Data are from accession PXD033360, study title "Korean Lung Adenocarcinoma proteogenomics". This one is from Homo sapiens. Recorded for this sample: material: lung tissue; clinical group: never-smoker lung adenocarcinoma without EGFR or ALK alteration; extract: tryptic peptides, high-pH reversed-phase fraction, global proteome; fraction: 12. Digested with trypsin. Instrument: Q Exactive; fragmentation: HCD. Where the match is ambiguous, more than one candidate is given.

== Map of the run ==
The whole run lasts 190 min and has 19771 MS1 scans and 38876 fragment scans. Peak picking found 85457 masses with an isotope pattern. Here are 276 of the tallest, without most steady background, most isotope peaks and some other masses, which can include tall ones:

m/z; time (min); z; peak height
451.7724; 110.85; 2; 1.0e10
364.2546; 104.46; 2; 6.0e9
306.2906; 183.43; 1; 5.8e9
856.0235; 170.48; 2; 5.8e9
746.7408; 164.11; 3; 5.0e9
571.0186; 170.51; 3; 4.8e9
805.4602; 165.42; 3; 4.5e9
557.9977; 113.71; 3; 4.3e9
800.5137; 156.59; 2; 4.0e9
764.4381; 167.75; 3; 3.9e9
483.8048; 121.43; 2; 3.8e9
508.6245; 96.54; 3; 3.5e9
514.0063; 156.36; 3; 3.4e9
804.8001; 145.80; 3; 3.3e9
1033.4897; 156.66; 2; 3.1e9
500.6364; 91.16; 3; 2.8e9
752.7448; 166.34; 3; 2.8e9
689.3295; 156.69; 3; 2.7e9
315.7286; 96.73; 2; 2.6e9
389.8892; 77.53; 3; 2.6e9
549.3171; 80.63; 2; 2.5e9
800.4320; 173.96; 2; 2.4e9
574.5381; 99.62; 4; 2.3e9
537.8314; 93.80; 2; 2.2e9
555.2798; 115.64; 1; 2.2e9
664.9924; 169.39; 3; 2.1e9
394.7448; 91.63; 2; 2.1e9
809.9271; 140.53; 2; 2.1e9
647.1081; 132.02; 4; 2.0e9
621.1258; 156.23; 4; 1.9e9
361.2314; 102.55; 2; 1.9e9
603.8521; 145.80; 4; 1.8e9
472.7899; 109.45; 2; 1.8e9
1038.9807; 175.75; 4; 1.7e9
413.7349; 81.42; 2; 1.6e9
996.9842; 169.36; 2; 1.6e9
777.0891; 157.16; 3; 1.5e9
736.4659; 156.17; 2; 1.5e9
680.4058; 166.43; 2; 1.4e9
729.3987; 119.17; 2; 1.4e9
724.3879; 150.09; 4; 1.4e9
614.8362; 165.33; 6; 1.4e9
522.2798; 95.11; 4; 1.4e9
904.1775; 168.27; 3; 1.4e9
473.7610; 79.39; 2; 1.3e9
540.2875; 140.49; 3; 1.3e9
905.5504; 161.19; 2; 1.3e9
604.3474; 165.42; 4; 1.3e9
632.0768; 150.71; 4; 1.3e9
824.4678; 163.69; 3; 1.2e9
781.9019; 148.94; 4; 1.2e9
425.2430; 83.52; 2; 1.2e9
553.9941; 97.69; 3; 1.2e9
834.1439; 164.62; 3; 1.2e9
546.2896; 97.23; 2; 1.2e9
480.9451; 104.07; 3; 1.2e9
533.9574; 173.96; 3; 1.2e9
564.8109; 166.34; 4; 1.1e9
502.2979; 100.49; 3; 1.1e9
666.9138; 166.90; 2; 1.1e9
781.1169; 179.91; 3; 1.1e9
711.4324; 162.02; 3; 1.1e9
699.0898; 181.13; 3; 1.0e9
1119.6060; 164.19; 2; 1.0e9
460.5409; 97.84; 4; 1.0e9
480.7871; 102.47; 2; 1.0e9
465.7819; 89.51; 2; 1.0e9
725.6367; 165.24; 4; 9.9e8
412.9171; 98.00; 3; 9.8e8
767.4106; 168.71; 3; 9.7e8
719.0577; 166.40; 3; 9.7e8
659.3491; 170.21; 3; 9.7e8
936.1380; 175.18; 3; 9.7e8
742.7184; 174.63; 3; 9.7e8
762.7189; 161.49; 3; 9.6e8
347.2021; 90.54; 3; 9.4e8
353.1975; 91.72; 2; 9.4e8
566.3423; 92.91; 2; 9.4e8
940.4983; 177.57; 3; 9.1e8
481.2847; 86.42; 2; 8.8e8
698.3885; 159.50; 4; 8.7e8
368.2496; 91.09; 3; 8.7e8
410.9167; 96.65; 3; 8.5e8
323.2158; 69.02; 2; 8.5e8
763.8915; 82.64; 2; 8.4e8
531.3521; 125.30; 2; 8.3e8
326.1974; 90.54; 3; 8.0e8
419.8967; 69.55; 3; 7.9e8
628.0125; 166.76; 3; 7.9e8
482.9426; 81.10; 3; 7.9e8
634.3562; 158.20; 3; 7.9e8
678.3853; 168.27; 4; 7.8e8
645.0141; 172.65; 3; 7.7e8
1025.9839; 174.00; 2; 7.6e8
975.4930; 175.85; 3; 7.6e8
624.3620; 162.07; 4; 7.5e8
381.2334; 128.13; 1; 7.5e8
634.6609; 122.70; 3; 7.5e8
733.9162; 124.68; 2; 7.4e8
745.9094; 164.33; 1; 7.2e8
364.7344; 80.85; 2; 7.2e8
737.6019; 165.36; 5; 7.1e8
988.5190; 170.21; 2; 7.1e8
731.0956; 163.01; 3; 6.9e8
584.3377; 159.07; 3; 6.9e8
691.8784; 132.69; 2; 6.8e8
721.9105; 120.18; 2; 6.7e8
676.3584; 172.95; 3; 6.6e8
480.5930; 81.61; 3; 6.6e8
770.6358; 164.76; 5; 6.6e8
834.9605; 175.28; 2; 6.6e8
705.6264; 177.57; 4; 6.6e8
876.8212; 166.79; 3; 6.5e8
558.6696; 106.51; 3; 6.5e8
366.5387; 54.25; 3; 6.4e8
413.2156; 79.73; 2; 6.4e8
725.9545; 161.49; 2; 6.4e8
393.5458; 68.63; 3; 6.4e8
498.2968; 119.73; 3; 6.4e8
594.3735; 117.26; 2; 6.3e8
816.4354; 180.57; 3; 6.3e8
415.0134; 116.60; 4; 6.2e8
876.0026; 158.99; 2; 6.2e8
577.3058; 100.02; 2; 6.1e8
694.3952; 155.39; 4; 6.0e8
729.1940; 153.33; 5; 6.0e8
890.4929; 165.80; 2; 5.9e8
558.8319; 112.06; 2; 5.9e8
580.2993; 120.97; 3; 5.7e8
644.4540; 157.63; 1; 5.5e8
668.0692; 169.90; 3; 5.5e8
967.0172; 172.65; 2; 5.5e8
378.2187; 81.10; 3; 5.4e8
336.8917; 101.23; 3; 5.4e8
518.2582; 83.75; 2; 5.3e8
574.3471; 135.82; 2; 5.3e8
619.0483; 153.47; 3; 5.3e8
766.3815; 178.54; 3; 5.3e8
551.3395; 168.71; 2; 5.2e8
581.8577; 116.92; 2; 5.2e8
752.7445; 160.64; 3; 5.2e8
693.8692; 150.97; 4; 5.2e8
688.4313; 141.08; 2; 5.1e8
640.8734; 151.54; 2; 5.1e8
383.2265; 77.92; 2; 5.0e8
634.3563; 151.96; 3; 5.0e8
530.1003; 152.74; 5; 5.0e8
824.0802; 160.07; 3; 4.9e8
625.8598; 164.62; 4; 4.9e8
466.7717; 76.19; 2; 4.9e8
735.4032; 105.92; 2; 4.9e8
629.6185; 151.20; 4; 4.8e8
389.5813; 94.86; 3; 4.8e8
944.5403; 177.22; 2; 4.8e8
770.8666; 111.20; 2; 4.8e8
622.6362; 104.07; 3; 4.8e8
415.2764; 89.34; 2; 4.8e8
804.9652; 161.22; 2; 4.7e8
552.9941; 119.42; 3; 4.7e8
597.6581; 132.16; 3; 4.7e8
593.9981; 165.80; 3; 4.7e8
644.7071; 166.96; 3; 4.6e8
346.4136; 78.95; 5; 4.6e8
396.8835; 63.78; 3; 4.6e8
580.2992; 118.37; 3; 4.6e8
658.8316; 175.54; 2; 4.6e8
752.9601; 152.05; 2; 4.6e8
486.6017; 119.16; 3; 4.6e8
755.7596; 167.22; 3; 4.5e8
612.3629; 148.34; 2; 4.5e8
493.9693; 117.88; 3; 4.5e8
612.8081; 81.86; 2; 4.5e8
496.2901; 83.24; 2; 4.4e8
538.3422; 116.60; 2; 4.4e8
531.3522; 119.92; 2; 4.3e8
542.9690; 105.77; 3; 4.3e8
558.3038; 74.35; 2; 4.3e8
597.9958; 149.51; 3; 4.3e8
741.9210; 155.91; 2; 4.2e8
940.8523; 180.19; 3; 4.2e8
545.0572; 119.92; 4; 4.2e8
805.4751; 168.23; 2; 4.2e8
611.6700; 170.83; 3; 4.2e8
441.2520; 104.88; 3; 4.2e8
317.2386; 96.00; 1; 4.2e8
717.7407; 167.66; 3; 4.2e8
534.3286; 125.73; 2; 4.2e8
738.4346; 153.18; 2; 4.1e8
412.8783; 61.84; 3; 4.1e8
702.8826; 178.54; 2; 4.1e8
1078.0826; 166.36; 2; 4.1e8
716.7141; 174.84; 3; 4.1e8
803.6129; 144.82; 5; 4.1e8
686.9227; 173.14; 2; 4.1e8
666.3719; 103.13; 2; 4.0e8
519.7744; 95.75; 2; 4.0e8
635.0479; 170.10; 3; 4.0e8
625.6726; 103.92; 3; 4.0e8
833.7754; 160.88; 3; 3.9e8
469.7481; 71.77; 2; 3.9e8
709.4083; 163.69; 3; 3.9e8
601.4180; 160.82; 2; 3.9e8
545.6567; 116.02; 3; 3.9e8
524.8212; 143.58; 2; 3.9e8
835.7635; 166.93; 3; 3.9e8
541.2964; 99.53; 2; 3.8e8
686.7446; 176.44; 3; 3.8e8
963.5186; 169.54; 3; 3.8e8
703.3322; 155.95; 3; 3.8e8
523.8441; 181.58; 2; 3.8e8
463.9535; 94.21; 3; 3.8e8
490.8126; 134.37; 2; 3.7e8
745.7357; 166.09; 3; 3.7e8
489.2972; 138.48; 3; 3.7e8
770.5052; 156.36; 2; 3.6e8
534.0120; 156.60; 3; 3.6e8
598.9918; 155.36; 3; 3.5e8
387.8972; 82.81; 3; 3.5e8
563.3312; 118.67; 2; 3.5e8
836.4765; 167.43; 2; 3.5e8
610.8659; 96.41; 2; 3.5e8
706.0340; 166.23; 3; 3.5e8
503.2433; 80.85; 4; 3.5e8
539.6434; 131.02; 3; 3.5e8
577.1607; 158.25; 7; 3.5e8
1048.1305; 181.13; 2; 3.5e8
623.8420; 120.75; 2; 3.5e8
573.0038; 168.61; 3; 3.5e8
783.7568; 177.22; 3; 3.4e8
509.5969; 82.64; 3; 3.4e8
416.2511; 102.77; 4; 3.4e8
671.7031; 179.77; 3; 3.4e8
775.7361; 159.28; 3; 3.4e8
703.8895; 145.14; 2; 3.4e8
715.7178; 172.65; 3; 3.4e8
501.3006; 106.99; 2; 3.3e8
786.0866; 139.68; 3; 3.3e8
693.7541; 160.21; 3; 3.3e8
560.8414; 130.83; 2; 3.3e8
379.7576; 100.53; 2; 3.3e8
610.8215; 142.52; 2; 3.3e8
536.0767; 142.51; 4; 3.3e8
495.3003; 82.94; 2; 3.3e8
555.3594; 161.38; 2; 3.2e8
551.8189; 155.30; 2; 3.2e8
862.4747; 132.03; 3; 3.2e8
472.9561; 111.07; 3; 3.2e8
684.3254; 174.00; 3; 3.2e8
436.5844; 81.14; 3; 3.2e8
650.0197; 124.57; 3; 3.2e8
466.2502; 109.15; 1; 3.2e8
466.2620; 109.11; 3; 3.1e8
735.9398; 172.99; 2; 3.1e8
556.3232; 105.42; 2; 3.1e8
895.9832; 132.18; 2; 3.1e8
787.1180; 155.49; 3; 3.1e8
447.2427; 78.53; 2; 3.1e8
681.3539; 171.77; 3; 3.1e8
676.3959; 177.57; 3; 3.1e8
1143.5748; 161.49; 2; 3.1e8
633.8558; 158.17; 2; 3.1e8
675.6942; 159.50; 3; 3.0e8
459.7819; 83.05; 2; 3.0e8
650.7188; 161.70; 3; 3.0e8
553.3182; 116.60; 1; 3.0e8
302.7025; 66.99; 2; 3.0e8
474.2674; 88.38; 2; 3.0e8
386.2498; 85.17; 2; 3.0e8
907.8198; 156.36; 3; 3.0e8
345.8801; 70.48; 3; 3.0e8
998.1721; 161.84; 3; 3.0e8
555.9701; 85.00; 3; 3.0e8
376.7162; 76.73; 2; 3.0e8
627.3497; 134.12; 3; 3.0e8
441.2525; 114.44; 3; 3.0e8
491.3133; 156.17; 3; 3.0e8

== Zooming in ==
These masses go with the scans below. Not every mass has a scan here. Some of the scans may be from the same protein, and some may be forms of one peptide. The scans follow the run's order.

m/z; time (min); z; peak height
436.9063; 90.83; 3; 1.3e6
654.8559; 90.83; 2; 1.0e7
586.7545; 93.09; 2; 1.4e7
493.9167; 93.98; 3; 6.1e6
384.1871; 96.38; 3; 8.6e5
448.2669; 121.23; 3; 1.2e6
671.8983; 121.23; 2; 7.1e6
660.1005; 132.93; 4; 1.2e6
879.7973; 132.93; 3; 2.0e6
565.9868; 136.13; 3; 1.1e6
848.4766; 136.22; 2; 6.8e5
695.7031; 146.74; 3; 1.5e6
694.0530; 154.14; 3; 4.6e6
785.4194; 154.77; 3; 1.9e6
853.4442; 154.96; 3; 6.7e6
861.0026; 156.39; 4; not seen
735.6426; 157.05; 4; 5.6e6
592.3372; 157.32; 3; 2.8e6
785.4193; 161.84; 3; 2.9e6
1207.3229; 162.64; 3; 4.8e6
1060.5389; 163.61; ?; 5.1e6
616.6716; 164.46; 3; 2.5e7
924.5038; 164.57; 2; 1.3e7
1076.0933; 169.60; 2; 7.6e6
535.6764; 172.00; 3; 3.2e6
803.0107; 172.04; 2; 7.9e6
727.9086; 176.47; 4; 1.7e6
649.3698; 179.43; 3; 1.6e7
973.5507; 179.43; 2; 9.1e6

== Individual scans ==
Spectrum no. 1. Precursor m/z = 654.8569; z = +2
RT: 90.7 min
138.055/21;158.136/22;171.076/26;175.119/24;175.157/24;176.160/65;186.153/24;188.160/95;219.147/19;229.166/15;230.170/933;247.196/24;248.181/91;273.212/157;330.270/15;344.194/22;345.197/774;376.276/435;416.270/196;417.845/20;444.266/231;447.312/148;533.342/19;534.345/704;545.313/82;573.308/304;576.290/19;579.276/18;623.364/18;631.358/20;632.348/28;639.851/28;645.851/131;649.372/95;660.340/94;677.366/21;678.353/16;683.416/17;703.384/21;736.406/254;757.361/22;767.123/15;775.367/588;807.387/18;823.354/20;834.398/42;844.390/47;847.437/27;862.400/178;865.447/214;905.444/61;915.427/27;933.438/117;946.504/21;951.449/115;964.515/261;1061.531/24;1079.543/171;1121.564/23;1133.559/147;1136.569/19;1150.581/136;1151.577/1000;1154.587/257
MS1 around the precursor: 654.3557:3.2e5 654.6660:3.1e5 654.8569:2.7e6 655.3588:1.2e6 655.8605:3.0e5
Leading candidate: [+229.1629]-DVESDSAK[+229.1629] (0.99)
Assignments:
230.170  whole tag
345.197  b1
376.276  y1
416.270  a2
444.266  b2
447.312  y2
534.345  y3
545.313  a3
573.308  b3
631.358  y4-H2O
632.348  y4-NH3
645.851  parent-H2O++
649.372  y4
660.340  b4
736.406  y5
757.361  b5-H2O
775.367  b5
844.390  b6-H2O
847.437  y6-H2O
862.400  b6
865.447  y6
905.444  a7
915.427  b7-H2O
933.438  b7
946.504  y7-H2O
964.515  y7

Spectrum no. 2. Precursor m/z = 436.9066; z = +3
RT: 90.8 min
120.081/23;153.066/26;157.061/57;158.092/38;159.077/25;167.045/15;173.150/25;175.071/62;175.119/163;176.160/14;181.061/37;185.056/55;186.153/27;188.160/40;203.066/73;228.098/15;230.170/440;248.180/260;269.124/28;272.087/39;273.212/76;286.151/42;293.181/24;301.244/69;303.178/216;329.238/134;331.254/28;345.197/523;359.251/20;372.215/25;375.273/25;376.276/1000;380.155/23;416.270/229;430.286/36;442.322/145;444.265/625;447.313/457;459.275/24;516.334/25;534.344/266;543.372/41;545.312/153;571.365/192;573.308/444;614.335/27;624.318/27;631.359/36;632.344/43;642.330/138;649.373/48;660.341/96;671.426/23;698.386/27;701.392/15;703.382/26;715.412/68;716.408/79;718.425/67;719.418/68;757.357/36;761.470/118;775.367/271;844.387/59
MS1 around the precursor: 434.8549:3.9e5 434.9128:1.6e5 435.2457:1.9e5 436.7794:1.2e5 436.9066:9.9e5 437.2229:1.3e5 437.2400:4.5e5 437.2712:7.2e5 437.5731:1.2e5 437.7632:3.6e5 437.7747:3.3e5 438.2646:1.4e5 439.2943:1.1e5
The same neutral mass as scan 1, at another charge and at about the same time. Shared peaks include scan 1's b2, b3, b4, b5, y1, y2, y3 and y4.
Leading candidate: [+229.1629]-DVESDSAK[+229.1629] (0.99)
Assignments:
159.077  internal SA
175.071  internal SD-CO
185.056  internal SD-H2O
203.066  internal SD
230.170  whole tag
345.197  b1
359.251  y1-NH3
376.276  y1
416.270  a2
430.286  y2-NH3
444.265  b2
447.313  y2
516.334  y3-H2O
534.344  y3
545.312  a3
573.308  b3
631.359  y4-H2O
632.344  y4-NH3
642.330  b4-H2O
649.373  y4
660.341  b4
757.357  b5-H2O
775.367  b5
844.387  b6-H2O

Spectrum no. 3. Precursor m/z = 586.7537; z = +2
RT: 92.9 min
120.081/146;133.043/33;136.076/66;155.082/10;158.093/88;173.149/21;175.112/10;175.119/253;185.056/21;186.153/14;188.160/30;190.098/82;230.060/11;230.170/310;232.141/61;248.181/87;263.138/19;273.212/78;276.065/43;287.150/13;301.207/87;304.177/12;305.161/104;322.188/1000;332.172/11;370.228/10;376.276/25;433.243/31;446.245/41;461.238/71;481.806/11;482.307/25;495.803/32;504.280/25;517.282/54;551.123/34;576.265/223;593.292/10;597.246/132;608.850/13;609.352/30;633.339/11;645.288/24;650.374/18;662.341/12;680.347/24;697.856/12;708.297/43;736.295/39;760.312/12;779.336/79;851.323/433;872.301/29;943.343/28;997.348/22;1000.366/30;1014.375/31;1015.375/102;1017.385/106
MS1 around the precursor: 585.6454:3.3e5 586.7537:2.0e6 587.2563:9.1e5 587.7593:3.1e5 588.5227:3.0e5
Leading candidate: [+229.1629]-AC[+57.0215]DC[+57.0215]DFR (0.99)
Assignments:
120.081  imm F
133.043  imm C(cam)
158.093  y1-NH3
175.119  y1
230.170  whole tag
273.212  a1
276.065  internal C[+57.0215]D
301.207  b1
304.177  y2-H2O
305.161  y2-NH3
322.188  y2
433.243  a2
461.238  b2
551.123  internal C[+57.0215]DC[+57.0215]D
576.265  b3
597.246  y4
708.297  a4
736.295  b4
851.323  b5
872.301  y6

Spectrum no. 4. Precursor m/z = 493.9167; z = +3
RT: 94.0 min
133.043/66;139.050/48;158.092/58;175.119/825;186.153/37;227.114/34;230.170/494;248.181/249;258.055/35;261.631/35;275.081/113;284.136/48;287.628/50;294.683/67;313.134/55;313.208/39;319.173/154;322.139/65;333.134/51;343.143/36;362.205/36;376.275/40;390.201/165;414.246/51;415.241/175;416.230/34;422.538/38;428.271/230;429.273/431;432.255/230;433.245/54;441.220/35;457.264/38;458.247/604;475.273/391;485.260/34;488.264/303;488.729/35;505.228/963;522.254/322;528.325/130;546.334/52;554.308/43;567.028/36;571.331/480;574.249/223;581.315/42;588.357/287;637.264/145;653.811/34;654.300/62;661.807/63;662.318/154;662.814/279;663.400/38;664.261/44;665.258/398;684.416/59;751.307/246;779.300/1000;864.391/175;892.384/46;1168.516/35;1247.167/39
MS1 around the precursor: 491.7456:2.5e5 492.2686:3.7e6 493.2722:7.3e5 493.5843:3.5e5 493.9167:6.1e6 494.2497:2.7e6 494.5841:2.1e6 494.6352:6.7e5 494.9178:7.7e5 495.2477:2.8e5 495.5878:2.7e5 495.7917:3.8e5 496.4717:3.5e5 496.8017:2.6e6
Leading candidate: [+229.1629]-C[+57.0215]DC[+57.0215]NILGSRR (0.99)
Assignments:
133.043  imm C(cam)
158.092  y1-NH3
175.119  y1
230.170  whole tag
275.081  internal C[+57.0215]N
294.683  y5++
313.208  y2-H2O
362.205  a1
390.201  b1
414.246  internal LGSR
457.264  y4-H2O
458.247  y4-NH3
475.273  y4
488.264  y8++
505.228  b2
571.331  y5-NH3
588.357  y5
637.264  a3
665.258  b3
684.416  y6-NH3
751.307  a4
779.300  b4
864.391  a5
892.384  b5

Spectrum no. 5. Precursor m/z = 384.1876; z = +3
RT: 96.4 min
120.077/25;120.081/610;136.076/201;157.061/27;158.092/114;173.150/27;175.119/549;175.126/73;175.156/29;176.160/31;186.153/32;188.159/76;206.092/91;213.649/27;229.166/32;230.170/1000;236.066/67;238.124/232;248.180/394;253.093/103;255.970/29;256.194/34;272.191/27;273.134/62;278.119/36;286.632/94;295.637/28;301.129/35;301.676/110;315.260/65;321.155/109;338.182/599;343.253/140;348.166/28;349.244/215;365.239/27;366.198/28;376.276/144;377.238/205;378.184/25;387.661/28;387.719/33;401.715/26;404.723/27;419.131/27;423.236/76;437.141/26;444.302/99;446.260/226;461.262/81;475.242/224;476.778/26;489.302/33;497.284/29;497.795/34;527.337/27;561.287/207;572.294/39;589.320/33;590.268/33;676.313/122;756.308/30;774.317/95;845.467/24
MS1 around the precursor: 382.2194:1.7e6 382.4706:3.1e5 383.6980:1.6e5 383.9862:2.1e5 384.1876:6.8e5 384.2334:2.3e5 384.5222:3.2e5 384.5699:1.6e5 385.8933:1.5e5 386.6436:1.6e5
Leading candidate: [+229.1629]-FS[-18.0106]DDHYR (0.55); alternatively [+229.1629]-FSD[-18.0106]DHYR (0.35)
These differ only in where the modification sits.
Assignments, assuming the first:
120.081  imm F
136.076  imm Y
158.092  y1-NH3
175.119  y1
230.170  whole tag
238.124  y3++
253.093  internal DH
273.134  internal HY-CO
286.632  y4-H2O++
295.637  y4++
301.129  internal HY
321.155  y2-NH3
338.182  y2
349.244  a1
377.238  b1
378.184  parent-H2O+++
387.661  y6++
437.141  internal S[-18.0106]DDH
446.260  b2
475.242  y3
561.287  b3
590.268  y4
676.313  b4
756.308  y6-H2O
774.317  y6

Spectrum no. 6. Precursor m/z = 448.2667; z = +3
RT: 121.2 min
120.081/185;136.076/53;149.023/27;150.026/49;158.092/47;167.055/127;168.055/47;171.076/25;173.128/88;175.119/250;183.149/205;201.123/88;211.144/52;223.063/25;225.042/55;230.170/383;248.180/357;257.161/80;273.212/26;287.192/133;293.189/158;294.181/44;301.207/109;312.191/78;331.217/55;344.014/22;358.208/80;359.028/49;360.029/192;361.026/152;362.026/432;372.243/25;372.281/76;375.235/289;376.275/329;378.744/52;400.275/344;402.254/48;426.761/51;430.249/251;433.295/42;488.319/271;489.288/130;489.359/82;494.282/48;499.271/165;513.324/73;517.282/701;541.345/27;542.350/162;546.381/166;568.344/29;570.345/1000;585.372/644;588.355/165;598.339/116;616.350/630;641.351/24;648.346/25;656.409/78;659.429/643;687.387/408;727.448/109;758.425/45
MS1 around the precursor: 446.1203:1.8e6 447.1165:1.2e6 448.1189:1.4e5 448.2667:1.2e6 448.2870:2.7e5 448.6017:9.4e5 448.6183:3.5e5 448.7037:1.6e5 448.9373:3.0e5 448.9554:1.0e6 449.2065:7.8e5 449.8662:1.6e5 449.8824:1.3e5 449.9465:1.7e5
Leading candidate: [+229.1629]-AESVAAPITVR (0.99)
Assignments:
158.092  y1-NH3
173.128  internal TV-CO
175.119  y1
183.149  internal PI-CO
201.123  internal TV
211.144  internal PI
230.170  whole tag
257.161  y2-NH3
273.212  a1
293.189  y5++
294.181  internal PIT-H2O
301.207  b1
312.191  internal PIT
358.208  y3-NH3
375.235  y3
402.254  a2
430.249  b2
488.319  y4
489.288  a3
499.271  b3-H2O
517.282  b3
568.344  y5-NH3
585.372  y5
588.355  a4
598.339  b4-H2O
616.350  b4
656.409  y6
687.387  b5
727.448  y7
758.425  b6

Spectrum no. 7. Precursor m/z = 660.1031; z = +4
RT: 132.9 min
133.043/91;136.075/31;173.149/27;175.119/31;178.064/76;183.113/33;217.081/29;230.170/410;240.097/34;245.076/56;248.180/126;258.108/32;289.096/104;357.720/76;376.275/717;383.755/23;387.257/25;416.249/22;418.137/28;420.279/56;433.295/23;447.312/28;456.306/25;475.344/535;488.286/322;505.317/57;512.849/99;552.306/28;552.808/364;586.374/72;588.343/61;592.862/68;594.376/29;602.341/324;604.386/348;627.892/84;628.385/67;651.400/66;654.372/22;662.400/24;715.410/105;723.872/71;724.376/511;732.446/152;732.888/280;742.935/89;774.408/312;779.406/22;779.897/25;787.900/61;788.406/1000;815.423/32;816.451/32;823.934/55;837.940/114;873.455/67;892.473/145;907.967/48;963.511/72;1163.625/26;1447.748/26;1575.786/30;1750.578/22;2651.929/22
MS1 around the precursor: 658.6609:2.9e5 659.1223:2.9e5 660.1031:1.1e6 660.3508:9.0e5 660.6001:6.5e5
Leading candidate: [+229.1629]-WK[+229.1629]SDEVDEQVAC[+57.0215]QEVK[+229.1629] (0.99)
Assignments:
133.043  imm C(cam)
217.081  internal DE-CO
230.170  whole tag
240.097  internal EQ-H2O
245.076  internal DE
258.108  internal EQ
289.096  internal C[+57.0215]Q
357.720  y4-H2O++
376.275  y1
387.257  b2++
416.249  b1
418.137  internal C[+57.0215]QE
475.344  y2
488.286  b4++
552.808  b5++
586.374  y3-H2O
602.341  b6++
604.386  y3
724.376  b8++
732.446  y4
779.406  b9-H2O++
779.897  b9-NH3++
788.406  b9++
837.940  b10++
873.455  b11++
892.473  y5
963.511  y6
1447.748  b8

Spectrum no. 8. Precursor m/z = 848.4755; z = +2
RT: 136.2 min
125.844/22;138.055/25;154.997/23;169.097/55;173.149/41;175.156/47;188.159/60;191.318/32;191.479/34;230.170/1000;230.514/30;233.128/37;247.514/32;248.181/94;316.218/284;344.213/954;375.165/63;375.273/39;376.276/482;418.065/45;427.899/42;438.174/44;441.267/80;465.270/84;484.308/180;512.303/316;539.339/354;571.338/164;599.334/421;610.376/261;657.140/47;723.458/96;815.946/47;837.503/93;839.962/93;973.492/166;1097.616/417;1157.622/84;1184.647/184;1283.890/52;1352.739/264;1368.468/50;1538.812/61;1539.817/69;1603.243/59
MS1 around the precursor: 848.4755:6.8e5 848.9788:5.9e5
Leading candidate: [+229.1629]-NPASPYNLAYK[+229.1629] (0.99)
Assignments:
169.097  internal PA
230.170  whole tag
316.218  a1
344.213  b1
375.165  internal PYN
376.276  y1
441.267  b2
484.308  a3
512.303  b3
539.339  y2
571.338  a4
599.334  b4
610.376  y3
723.458  y4
837.503  y5
839.962  parent-NH3++
973.492  b7
1097.616  y7
1157.622  b9
1184.647  y8
1352.739  y10

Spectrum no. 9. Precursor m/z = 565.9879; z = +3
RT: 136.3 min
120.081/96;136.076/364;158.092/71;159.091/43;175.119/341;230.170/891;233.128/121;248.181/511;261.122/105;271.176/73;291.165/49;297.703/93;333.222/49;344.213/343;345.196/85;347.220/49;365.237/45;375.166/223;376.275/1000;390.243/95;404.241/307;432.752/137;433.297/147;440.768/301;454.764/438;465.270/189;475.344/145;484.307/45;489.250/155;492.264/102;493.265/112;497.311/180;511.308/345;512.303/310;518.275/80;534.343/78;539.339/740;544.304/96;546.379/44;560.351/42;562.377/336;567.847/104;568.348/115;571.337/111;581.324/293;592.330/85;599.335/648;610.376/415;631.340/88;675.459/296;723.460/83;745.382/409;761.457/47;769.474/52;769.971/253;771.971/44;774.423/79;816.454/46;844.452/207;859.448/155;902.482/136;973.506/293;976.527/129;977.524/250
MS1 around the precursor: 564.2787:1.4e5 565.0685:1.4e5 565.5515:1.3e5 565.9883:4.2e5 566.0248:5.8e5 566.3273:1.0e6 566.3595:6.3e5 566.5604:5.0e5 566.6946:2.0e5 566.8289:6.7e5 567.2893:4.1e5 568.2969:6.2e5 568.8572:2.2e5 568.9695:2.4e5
The same neutral mass as scan 8, in a different charge state and at about the same time. The peaks in common include that scan's b1, b3, b4, y1, y2, y3 and y4.
Leading candidate: [+229.1629]-NPASPYNLAYK[+229.1629] (0.99)
Assignments:
136.076  imm Y
230.170  whole tag
344.213  b1
375.166  internal PYN
376.275  y1
484.307  a3
512.303  b3
539.339  y2
571.337  a4
581.324  b4-H2O
599.335  b4
610.376  y3
723.460  y4
859.448  b6
Probable co-eluting peptide: [+229.1629]-GAWSNVLR [z=2] - y1 175.119, b3 544.304, b4 631.340, b5 745.382, y6 774.423, b6 844.452

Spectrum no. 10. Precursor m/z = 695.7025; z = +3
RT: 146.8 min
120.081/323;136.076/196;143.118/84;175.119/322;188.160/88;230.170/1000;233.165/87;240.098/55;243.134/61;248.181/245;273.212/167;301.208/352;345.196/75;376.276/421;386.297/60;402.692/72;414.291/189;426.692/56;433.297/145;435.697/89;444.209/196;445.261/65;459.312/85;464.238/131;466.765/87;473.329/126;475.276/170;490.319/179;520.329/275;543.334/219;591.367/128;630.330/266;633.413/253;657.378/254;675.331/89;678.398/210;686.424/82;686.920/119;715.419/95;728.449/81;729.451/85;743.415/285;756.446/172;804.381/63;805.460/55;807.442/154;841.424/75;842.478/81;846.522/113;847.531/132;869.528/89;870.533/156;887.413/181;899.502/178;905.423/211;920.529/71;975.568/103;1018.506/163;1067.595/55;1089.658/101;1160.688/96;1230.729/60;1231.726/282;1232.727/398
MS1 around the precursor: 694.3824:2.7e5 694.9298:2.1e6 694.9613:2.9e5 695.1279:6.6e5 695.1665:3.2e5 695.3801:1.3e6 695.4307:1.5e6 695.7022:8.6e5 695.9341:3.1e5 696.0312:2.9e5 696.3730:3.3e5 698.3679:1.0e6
Leading candidate: [+229.1629]-M[+15.9949]SPNETLFLESTNK[+229.1629] (0.99)
Assignments:
120.081  imm F
230.170  whole tag
376.276  y1
464.238  b2
490.319  y2
591.367  y3
675.331  b4
678.398  y4
804.381  b5
807.442  y5
841.424  b6-CH4SO
887.413  b6-H2O
905.423  b6
920.529  y6
1018.506  b7
1067.595  y7
Probable co-eluting peptide: [+229.1629]-ALENVLSGK[+229.1629] [z=2] - b2 414.291, y2 433.297, y3 520.329, b3 543.334, y4 633.413, b4 657.378, b5 756.446, y6 846.522, b6 869.528, y7 975.568

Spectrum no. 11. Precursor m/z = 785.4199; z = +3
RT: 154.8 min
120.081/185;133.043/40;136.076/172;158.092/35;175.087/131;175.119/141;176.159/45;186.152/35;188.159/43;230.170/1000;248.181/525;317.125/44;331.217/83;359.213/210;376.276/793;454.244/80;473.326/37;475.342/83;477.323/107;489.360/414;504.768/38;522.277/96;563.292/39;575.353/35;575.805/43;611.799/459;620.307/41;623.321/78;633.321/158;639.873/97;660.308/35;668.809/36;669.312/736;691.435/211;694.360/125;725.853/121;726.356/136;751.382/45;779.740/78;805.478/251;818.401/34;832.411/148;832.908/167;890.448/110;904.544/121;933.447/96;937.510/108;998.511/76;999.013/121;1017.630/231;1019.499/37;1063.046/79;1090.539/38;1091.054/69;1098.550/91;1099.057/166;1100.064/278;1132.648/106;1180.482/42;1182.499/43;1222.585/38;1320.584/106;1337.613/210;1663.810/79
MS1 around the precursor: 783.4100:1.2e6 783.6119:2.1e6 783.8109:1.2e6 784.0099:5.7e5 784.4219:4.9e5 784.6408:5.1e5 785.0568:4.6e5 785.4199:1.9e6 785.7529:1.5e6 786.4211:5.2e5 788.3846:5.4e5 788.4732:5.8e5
Leading candidate: [+229.1629]-EYTAGREADDIVNW[+15.9949]LK[+229.1629] (0.90)
Assignments:
136.076  imm Y
230.170  whole tag
317.125  internal NW[+15.9949]
331.217  a1
359.213  b1
376.276  y1
454.244  b6++
489.360  y2
522.277  b2
611.799  b9++
623.321  b3
660.308  b10-H2O++
669.312  b10++
691.435  y3
694.360  b4
725.853  b11++
726.356  b11++ iso1
751.382  b5
779.740  parent-NH3+++
805.478  y4
832.411  b13++
832.908  b13++ iso1
890.448  b6-NH3
904.544  y5
933.447  b14++
998.511  y15++
999.013  y15++ iso1
1017.630  y6
1019.499  b7-NH3
1090.539  b8-NH3
1132.648  y7
1222.585  b9
1320.584  b10-NH3
1337.613  b10
1663.810  b13

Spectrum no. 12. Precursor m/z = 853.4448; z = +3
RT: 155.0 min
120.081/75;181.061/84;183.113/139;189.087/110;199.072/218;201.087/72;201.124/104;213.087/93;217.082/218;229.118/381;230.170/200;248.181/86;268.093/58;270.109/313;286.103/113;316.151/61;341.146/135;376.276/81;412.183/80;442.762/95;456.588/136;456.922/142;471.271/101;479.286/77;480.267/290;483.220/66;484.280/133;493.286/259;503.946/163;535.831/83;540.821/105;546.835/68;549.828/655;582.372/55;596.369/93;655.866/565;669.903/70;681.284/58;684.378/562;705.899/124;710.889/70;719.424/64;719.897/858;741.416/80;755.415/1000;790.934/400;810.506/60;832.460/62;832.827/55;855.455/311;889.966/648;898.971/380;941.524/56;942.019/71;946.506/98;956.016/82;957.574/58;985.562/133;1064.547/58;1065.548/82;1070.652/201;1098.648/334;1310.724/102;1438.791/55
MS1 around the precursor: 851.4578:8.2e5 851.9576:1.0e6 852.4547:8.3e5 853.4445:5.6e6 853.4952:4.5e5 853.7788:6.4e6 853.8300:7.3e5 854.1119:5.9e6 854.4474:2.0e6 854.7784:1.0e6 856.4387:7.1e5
Leading candidate: [+229.1629]-RTGPAATTLPDGAAAESLVESSEV (0.90)
Assignments:
183.113  internal SL-H2O
189.087  internal ES-CO
199.072  internal ES-H2O
201.087  internal AE
201.124  internal SL
213.087  internal PD
217.082  internal ES
229.118  y2-H2O
230.170  whole tag
270.109  internal PDG
316.151  y3-H2O
341.146  internal PDGA
412.183  internal PDGAA
442.762  b7++
483.220  internal PDGAAA
484.280  b8-H2O++
493.286  b8++
540.821  b9-H2O++
549.828  b9++
655.866  b11++
684.378  b12++
710.889  b13-H2O++
719.897  b13++
755.415  b14++
790.934  b15++
855.455  b16++
889.966  b17-H2O++
898.971  b17++
946.506  b18-H2O++
957.574  a8
985.562  b8
1070.652  a9
1098.648  b9
1310.724  b11
1438.791  b13

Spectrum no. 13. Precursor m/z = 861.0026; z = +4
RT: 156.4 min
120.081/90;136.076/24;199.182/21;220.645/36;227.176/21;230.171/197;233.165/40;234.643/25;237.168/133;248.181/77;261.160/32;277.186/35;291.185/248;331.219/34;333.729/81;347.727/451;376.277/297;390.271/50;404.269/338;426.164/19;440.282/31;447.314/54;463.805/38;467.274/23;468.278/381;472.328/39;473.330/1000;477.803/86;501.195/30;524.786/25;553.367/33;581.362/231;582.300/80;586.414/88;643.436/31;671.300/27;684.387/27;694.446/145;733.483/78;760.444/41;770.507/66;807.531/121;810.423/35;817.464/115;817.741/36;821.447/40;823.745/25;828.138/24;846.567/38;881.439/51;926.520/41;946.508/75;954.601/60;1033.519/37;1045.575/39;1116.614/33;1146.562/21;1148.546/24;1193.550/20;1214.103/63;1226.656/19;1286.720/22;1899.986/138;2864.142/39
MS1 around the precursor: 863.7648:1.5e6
Leading candidate: [+229.1629]-THILLFLPK[+229.1629]SVSDYDGK[+229.1629]LSN[+0.9840]FK[+229.1629] as its M+1 isotope (0.55); alternatively [+229.1629]-THILLFLPK[+229.1629]SVSDYDGK[+229.1629]LSNFK[+229.1629] as its M+2 isotope (0.30)
The extra dalton could be deamidation or an isotope peak.
Assignments, assuming the first:
120.081  imm F
136.076  imm Y
199.182  internal IL-CO
227.176  internal IL
230.171  whole tag
233.165  internal LF-CO
234.643  b2++
261.160  internal LF
291.185  b3++
331.219  b1
347.727  b4++
376.277  y1
404.269  b5++
440.282  a2
468.278  b2
477.803  b6++
553.367  a3
581.362  b3
694.446  b4
807.531  b5
954.601  b6

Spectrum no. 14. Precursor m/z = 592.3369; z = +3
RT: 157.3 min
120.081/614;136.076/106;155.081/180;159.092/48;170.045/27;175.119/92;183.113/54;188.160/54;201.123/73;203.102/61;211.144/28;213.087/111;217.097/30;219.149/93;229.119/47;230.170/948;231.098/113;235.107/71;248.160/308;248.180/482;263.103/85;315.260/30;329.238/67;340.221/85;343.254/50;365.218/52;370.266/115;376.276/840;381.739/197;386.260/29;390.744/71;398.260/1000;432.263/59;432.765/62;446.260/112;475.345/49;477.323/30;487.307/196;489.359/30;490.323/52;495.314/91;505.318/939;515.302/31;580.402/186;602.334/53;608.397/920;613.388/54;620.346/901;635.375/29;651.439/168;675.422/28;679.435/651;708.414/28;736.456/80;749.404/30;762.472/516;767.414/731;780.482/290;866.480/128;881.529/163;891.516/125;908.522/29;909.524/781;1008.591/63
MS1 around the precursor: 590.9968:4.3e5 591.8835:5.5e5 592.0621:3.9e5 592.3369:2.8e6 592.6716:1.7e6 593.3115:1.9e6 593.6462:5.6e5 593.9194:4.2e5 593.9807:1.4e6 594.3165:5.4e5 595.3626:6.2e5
Leading candidate: [+229.1629]-PAPLATEVFDEK[+229.1629] (0.99)
Assignments:
120.081  imm F
201.123  internal EV-CO
203.102  internal TE-CO
211.144  internal PL
213.087  internal TE-H2O
229.119  internal EV
230.170  whole tag
231.098  internal TE
235.107  internal FD-CO
263.103  internal FD
370.266  a2
376.276  y1
398.260  b2
487.307  y2-H2O
495.314  b3
505.318  y2
580.402  a4
602.334  y3-H2O
608.397  b4
620.346  y3
651.439  a5
679.435  b5
749.404  y4-H2O
762.472  b6-H2O
767.414  y4
780.482  b6
866.480  y5
881.529  a7
891.516  b7-H2O
909.524  b7
1008.591  b8

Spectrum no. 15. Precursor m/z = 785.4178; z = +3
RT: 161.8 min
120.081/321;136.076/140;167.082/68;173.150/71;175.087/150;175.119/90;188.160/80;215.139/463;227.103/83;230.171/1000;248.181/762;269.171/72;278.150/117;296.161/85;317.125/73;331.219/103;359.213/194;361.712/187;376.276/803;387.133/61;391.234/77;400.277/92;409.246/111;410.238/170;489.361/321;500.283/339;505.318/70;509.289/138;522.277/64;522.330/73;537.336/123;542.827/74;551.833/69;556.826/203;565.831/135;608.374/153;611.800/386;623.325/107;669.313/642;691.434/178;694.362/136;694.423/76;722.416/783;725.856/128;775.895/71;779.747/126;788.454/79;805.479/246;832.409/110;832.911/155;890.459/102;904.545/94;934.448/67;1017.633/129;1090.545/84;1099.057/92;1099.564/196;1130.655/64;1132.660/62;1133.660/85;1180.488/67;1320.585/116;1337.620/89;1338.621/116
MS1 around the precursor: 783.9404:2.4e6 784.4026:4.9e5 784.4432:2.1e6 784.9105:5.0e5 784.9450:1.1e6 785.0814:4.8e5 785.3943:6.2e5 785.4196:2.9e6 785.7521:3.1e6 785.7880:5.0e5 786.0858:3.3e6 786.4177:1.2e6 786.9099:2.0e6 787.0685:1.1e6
The same precursor as scan 11, but 7 min later. The peaks in common include scan 11's b13++, y1, y2, y3, y4, y5, y6 and y7.
Leading candidate: [+229.1629]-EYTAGREADDIVNW[+15.9949]LK[+229.1629] (0.90)
Assignments:
136.076  imm Y
230.171  whole tag
331.219  a1
359.213  b1
376.276  y1
489.361  y2
522.277  b2
611.800  b9++
623.325  b3
669.313  b10++
691.434  y3
694.362  b4
725.856  b11++
779.747  parent-NH3+++
788.454  y4-NH3
805.479  y4
832.409  b13++
832.911  b13++ iso1
890.459  b6-NH3
904.545  y5
1017.633  y6
1090.545  b8-NH3
1132.660  y7
1133.660  y7 iso1
1320.585  b10-NH3
1337.620  b10
1338.621  b10 iso1

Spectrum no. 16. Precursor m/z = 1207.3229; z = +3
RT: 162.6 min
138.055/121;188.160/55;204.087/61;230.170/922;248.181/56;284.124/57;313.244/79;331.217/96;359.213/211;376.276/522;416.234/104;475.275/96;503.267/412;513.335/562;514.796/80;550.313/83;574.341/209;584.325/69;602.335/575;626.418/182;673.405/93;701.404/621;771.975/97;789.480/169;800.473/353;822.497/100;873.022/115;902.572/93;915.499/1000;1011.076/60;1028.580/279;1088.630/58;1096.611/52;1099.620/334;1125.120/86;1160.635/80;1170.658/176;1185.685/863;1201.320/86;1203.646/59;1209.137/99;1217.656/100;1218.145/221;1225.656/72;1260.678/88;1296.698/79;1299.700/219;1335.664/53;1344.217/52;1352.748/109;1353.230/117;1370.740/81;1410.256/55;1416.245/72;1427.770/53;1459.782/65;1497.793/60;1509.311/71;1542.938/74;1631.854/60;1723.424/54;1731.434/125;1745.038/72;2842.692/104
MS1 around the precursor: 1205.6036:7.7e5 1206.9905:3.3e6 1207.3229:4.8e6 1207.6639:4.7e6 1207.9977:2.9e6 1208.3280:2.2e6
Leading candidate: [+229.1629]-EGSVVVDLAAEAGGNFETTK[+229.1629]PGELYIHK[+229.1629] as its M+1 isotope (0.99)
Assignments:
230.170  whole tag
284.124  internal PGE
331.217  a1
359.213  b1
376.276  y1
416.234  b2
475.275  a3
503.267  b3
513.335  y2
574.341  a4
584.325  b4-H2O
602.335  b4
626.418  y3
673.405  a5
701.404  b5
771.975  y9++
789.480  y4
800.473  b6
822.497  y10++
873.022  y11++
902.572  y5
915.499  b7
1011.076  y13++
1028.580  b8
1088.630  y7
1096.611  y15++
1099.620  b9
1125.120  y16++
1160.635  y17++
1170.658  b10
1185.685  y8
1201.320  parent-NH3+++
1209.137  b20-NH3++
1217.656  b20++
1260.678  y19++
1299.700  b11
1344.217  y21-NH3++
1352.748  y21++
1370.740  b12
1410.256  y22++
1427.770  b13
1459.782  y23++
1509.311  y24++
1542.938  y9
1745.038  y11

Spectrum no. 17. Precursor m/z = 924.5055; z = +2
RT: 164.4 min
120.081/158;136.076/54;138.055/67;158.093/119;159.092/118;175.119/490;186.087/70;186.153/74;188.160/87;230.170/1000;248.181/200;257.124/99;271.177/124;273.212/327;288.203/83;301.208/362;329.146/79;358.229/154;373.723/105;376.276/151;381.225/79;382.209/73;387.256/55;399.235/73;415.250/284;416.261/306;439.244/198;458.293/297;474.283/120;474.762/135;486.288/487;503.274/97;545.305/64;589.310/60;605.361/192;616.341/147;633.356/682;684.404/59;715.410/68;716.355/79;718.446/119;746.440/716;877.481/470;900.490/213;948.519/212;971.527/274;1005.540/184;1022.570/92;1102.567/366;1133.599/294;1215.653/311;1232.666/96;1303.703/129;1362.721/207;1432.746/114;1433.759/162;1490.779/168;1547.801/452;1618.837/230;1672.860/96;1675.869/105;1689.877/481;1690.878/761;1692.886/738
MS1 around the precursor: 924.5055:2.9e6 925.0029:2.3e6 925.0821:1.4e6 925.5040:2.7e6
Leading candidate: [+229.1629]-AGGAFLMAGQVAEQLR (0.99)
Assignments:
120.081  imm F
158.093  y1-NH3
175.119  y1
186.087  internal GQ
230.170  whole tag
257.124  internal AGQ
271.177  y2-NH3
273.212  a1
288.203  y2
301.208  b1
329.146  internal AEQ
358.229  b2
387.256  a3
399.235  y3-NH3
415.250  b3
416.261  y3
458.293  a4
486.288  b4
545.305  y4
605.361  a5
616.341  y5
633.356  b5
715.410  y6
718.446  a6
746.440  b6
877.481  b7
900.490  y8
948.519  b8
971.527  y9
1005.540  b9
1102.567  y10
1133.599  b10
1215.653  y11
1232.666  b11
1303.703  b12
1362.721  y12
1432.746  b13
1433.759  y13
1490.779  y14
1547.801  y15

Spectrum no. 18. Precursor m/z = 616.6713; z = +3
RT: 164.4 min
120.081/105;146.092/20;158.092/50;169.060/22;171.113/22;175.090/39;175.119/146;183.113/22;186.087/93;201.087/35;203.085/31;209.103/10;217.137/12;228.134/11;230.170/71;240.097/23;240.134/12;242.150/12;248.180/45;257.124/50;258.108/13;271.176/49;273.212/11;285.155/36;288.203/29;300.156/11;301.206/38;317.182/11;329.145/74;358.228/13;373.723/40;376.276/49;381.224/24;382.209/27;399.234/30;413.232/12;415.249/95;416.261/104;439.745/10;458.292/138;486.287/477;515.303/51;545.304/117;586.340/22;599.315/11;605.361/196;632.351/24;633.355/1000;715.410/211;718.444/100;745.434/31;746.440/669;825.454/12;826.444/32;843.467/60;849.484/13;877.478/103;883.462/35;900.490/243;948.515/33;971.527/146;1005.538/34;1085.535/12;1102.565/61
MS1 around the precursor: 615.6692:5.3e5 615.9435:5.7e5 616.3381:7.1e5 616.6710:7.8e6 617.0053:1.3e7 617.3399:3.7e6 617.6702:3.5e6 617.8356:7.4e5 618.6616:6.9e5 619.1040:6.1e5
Same neutral mass as scan 17, at another charge and at about the same time. The peaks in common include scan 17's y1, y2, y3, y4, y6, y8, y9 and y10.
Leading candidate: [+229.1629]-AGGAFLMAGQVAEQLR (0.99)
Assignments:
120.081  imm F
158.092  y1-NH3
171.113  internal VA
175.090  internal MA-CO
175.119  y1
186.087  internal GQ
201.087  internal AE
203.085  internal MA
228.134  internal QV
230.170  whole tag
240.097  internal EQ-H2O
242.150  internal QL
257.124  internal AGQ
258.108  internal EQ
271.176  y2-NH3
273.212  a1
285.155  internal GQV
288.203  y2
300.156  internal VAE
301.206  b1
329.145  internal AEQ
358.228  b2
399.234  y3-NH3
413.232  y7-H2O++
415.249  b3
416.261  y3
458.292  a4
486.287  b4
545.304  y4
599.315  y5-NH3
605.361  a5
633.355  b5
715.410  y6
718.444  a6
746.440  b6
825.454  y7-H2O
826.444  y7-NH3
843.467  y7
849.484  a7
877.478  b7
883.462  y8-NH3
900.490  y8
948.515  b8
971.527  y9
1005.538  b9
1085.535  y10-NH3
1102.565  y10

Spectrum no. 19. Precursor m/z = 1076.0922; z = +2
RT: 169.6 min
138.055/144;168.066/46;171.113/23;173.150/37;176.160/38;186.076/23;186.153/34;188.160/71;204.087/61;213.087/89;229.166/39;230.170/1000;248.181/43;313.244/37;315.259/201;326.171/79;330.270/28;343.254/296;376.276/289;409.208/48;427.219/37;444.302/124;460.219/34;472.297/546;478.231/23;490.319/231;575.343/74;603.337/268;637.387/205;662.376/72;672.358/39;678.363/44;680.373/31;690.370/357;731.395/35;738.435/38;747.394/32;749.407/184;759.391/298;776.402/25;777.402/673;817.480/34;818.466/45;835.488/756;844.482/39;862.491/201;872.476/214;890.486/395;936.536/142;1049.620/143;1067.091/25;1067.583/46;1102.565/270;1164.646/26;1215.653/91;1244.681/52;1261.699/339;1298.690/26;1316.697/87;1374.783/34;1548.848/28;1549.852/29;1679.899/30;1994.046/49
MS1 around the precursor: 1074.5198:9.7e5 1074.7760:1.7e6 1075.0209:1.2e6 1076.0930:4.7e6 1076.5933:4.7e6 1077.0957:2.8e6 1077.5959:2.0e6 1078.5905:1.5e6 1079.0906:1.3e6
Leading candidate: [+229.1629]-LEMSSLPDLTPTFNK[+229.1629] (0.99)
Assignments:
213.087  internal PD
230.170  whole tag
315.259  a1
326.171  internal LPD
343.254  b1
376.276  y1
427.219  internal PDLT
444.302  a2
460.219  internal PTFN
472.297  b2
490.319  y2
575.343  a3
603.337  b3
637.387  y3
662.376  a4
672.358  b4-H2O
690.370  b4
738.435  y4
749.407  a5
759.391  b5-H2O
777.402  b5
817.480  y5-H2O
818.466  y5-NH3
835.488  y5
862.491  a6
872.476  b6-H2O
890.486  b6
936.536  y6
1049.620  y7
1067.091  parent-H2O++
1067.583  parent-NH3++
1102.565  b8
1164.646  y8
1215.653  b9
1244.681  y9-NH3
1261.699  y9
1298.690  b10-H2O
1316.697  b10
1374.783  y10
1548.848  y12
1549.852  y12 iso1
1679.899  y13

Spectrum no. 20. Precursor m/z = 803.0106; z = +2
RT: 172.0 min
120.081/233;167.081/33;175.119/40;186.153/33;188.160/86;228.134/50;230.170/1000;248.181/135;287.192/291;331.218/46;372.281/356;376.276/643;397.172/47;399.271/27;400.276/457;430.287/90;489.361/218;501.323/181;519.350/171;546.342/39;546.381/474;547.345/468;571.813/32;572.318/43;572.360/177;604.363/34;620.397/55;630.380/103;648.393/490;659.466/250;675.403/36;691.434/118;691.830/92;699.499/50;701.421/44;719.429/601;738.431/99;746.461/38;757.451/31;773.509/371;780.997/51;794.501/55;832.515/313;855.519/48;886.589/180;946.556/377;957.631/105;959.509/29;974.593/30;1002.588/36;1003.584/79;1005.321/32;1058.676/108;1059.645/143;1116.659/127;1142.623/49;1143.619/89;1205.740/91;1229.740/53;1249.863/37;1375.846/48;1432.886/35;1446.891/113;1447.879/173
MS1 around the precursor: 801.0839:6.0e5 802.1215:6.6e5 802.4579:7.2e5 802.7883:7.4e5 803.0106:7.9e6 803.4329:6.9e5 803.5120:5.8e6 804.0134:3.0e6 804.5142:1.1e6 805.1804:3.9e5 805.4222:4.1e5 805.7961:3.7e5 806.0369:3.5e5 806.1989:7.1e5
Leading candidate: [+229.1629]-GLFTAINLGLK[+229.1629] (0.99)
Assignments:
120.081  imm F
228.134  internal IN
230.170  whole tag
287.192  b1
372.281  a2
376.276  y1
400.276  b2
489.361  y2
519.350  a3
546.381  y3
547.345  b3
620.397  a4
630.380  b4-H2O
648.393  b4
659.466  y4
691.434  a5
701.421  b5-H2O
719.429  b5
773.509  y5
794.501  parent-NH3++
832.515  b6
886.589  y6
946.556  b7
957.631  y7
1058.676  y8
1059.645  b8
1116.659  b9
1205.740  y9
1229.740  b10

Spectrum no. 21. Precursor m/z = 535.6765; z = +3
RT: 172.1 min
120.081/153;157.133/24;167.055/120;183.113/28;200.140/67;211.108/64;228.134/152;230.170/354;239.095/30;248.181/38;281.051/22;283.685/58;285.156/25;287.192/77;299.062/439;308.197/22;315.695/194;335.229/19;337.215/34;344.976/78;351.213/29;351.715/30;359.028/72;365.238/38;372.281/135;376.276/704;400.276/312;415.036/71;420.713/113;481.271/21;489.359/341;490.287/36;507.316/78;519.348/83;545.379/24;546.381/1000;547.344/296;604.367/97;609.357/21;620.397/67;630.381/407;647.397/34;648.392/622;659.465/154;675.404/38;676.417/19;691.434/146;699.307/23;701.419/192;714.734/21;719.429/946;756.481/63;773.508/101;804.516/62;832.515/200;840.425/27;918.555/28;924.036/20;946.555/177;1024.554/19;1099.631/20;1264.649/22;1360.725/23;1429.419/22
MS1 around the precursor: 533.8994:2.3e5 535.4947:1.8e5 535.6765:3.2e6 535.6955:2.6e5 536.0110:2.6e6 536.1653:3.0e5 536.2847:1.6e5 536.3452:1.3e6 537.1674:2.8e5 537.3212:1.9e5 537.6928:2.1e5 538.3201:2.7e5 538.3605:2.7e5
The same neutral mass as scan 20, at another charge and at about the same time. Shared peaks include that scan's b5, b6, b7, y1, y2, y3, y4 and y5.
Leading candidate: [+229.1629]-GLFTAINLGLK[+229.1629] (0.99)
Assignments:
120.081  imm F
200.140  internal IN-CO
228.134  internal IN
230.170  whole tag
285.156  internal NLG
287.192  b1
372.281  a2
376.276  y1
400.276  b2
489.359  y2
519.348  a3
546.381  y3
547.344  b3
620.397  a4
630.381  b4-H2O
648.392  b4
659.465  y4
691.434  a5
701.419  b5-H2O
719.429  b5
756.481  y5-NH3
773.508  y5
804.516  a6
832.515  b6
918.555  a7
946.555  b7
1099.631  b9-NH3

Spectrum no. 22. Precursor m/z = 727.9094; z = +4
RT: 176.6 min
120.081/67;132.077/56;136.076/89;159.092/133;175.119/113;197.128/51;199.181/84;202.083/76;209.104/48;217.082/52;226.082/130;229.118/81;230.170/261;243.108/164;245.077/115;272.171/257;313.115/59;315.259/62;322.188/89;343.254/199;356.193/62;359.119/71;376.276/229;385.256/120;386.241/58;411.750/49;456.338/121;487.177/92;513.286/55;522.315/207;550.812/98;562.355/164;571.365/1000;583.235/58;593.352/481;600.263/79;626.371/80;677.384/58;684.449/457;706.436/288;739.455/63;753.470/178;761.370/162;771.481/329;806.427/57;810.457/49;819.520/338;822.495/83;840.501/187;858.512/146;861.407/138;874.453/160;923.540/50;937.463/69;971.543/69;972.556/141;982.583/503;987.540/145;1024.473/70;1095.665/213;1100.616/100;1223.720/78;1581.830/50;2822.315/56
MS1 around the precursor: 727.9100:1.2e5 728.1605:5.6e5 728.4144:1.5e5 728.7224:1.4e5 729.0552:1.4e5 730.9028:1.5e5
Leading candidate: [+229.1629]-LLDLSSNQLIDENQLYLIAHLPR as its M+1 isotope (0.99)
Assignments:
136.076  imm Y
175.119  y1
202.083  internal SN
209.104  internal AH
217.082  internal DE-CO
229.118  internal LD
230.170  whole tag
243.108  internal NQ
245.077  internal DE
272.171  y2
315.259  a1
322.188  internal IAH
343.254  b1
356.193  internal NQL
359.119  internal DEN
385.256  y3
456.338  b2
487.177  internal DENQ
522.315  y4
571.365  b3
593.352  y5
684.449  b4
706.436  y6
753.470  b5-H2O
771.481  b5
819.520  y7
840.501  b6-H2O
858.512  b6
972.556  b7
982.583  y8
1095.665  y9
1100.616  b8
1223.720  y10
1581.830  y13

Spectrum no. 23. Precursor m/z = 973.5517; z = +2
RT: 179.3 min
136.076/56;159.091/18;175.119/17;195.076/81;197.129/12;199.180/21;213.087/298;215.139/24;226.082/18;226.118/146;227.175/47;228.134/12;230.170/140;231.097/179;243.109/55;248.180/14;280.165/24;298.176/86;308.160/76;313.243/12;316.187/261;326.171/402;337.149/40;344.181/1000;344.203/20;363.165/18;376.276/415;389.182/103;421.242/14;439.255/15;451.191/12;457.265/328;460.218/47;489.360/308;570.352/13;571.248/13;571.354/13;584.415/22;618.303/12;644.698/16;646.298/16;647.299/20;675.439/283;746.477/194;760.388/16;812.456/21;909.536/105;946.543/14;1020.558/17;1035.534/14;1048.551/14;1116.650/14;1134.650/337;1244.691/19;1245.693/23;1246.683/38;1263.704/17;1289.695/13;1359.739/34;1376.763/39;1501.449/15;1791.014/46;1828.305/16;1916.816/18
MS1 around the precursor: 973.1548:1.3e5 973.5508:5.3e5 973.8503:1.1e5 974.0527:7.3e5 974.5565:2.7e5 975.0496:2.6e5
Leading candidate: [+42.0106]-STLLINQPQYAWLK[+229.1629] (0.99)
Assignments:
136.076  imm Y
159.091  imm W
197.129  internal TL-H2O
199.180  internal LL-CO
213.087  b2-H2O
215.139  internal TL
226.118  internal QP
227.175  internal LL
228.134  internal IN
230.170  whole tag
231.097  b2
243.109  internal NQ
316.187  a3
326.171  b3-H2O
344.181  b3
363.165  internal QYA
376.276  y1
389.182  internal PQY
439.255  b4-H2O
457.265  b4
460.218  internal PQYA
489.360  y2
570.352  b5
646.298  internal PQYAW
675.439  y3
746.477  y4
812.456  b7
909.536  y5
1134.650  y7
1245.693  y8-NH3
1376.763  y9

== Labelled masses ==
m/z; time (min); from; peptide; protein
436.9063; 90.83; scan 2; [+229.1629]-DVESDSAK[+229.1629]; P4HB
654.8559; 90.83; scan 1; [+229.1629]-DVESDSAK[+229.1629]; P4HB
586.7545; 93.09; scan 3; [+229.1629]-AC[+57.0215]DC[+57.0215]DFR; LAMB3
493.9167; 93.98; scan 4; [+229.1629]-C[+57.0215]DC[+57.0215]NILGSRR; LAMB3
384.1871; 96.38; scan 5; [+229.1629]-FS[-18.0106]DDHYR (site uncertain); NNT
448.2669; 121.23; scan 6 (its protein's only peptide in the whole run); [+229.1629]-AESVAAPITVR; USP47 (rests on one peptide)
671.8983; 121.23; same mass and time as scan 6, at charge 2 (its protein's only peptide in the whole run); [+229.1629]-AESVAAPITVR; USP47 (rests on one peptide)
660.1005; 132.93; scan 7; [+229.1629]-WK[+229.1629]SDEVDEQVAC[+57.0215]QEVK[+229.1629]; AKAP12
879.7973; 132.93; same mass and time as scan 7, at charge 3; [+229.1629]-WK[+229.1629]SDEVDEQVAC[+57.0215]QEVK[+229.1629]; AKAP12
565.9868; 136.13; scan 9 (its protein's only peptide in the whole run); [+229.1629]-NPASPYNLAYK[+229.1629]; ATP6AP2 (rests on one peptide)
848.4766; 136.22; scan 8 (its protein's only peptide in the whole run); [+229.1629]-NPASPYNLAYK[+229.1629]; ATP6AP2 (rests on one peptide)
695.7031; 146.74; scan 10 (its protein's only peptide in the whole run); [+229.1629]-M[+15.9949]SPNETLFLESTNK[+229.1629]; RRAGC (or a close relative) (rests on one peptide)
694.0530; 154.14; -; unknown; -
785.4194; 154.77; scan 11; [+229.1629]-EYTAGREADDIVNW[+15.9949]LK[+229.1629]; P4HB
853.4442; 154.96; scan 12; [+229.1629]-RTGPAATTLPDGAAAESLVESSEV; P4HB
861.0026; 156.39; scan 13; [+229.1629]-THILLFLPK[+229.1629]SVSDYDGK[+229.1629]LSN[+0.9840]FK[+229.1629] as its M+1 isotope (uncertain); P4HB
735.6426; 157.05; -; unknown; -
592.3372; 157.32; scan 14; [+229.1629]-PAPLATEVFDEK[+229.1629]; AKAP12
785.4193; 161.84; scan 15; [+229.1629]-EYTAGREADDIVNW[+15.9949]LK[+229.1629]; P4HB
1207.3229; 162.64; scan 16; [+229.1629]-EGSVVVDLAAEAGGNFETTK[+229.1629]PGELYIHK[+229.1629] as its M+1 isotope; NNT
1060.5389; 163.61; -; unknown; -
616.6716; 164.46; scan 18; [+229.1629]-AGGAFLMAGQVAEQLR; LAMB3
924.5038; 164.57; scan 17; [+229.1629]-AGGAFLMAGQVAEQLR; LAMB3
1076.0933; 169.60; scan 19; [+229.1629]-LEMSSLPDLTPTFNK[+229.1629]; LAMB3
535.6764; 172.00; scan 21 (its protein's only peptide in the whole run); [+229.1629]-GLFTAINLGLK[+229.1629]; SMPD1 (rests on one peptide)
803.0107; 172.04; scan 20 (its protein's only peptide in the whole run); [+229.1629]-GLFTAINLGLK[+229.1629]; SMPD1 (rests on one peptide)
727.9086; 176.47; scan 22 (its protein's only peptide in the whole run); [+229.1629]-LLDLSSNQLIDENQLYLIAHLPR as its M+1 isotope; TBCE (rests on one peptide)
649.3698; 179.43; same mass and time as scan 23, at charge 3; [+42.0106]-STLLINQPQYAWLK[+229.1629]; ALDH7A1
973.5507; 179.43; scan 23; [+42.0106]-STLLINQPQYAWLK[+229.1629]; ALDH7A1

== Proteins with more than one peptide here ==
- Scans 1, 2, 11, 12, 13 and 15: 4 peptides of Protein disulfide-isomerase (P4HB, P07237). These scans cover residues 115-130, 132-155, 163-170 and 255-276 of its 508 residues.
- Scans 3, 4, 17, 18 and 19: 4 peptides of Laminin subunit beta-3 (LAMB3, Q13751). These scans cover residues 431-440, 533-539, 772-786 and 825-840 of its 1172 residues.
- Scans 5 and 16: 2 peptides of NAD(P) transhydrogenase, mitochondrial (NNT, Q13423). These scans cover residues 101-107 and 339-366 of its 1086 residues.
- Scans 7 and 14: 2 peptides of A-kinase anchor protein 12 (AKAP12, Q02952). These scans cover residues 396-407 and 1510-1525 of its 1782 residues.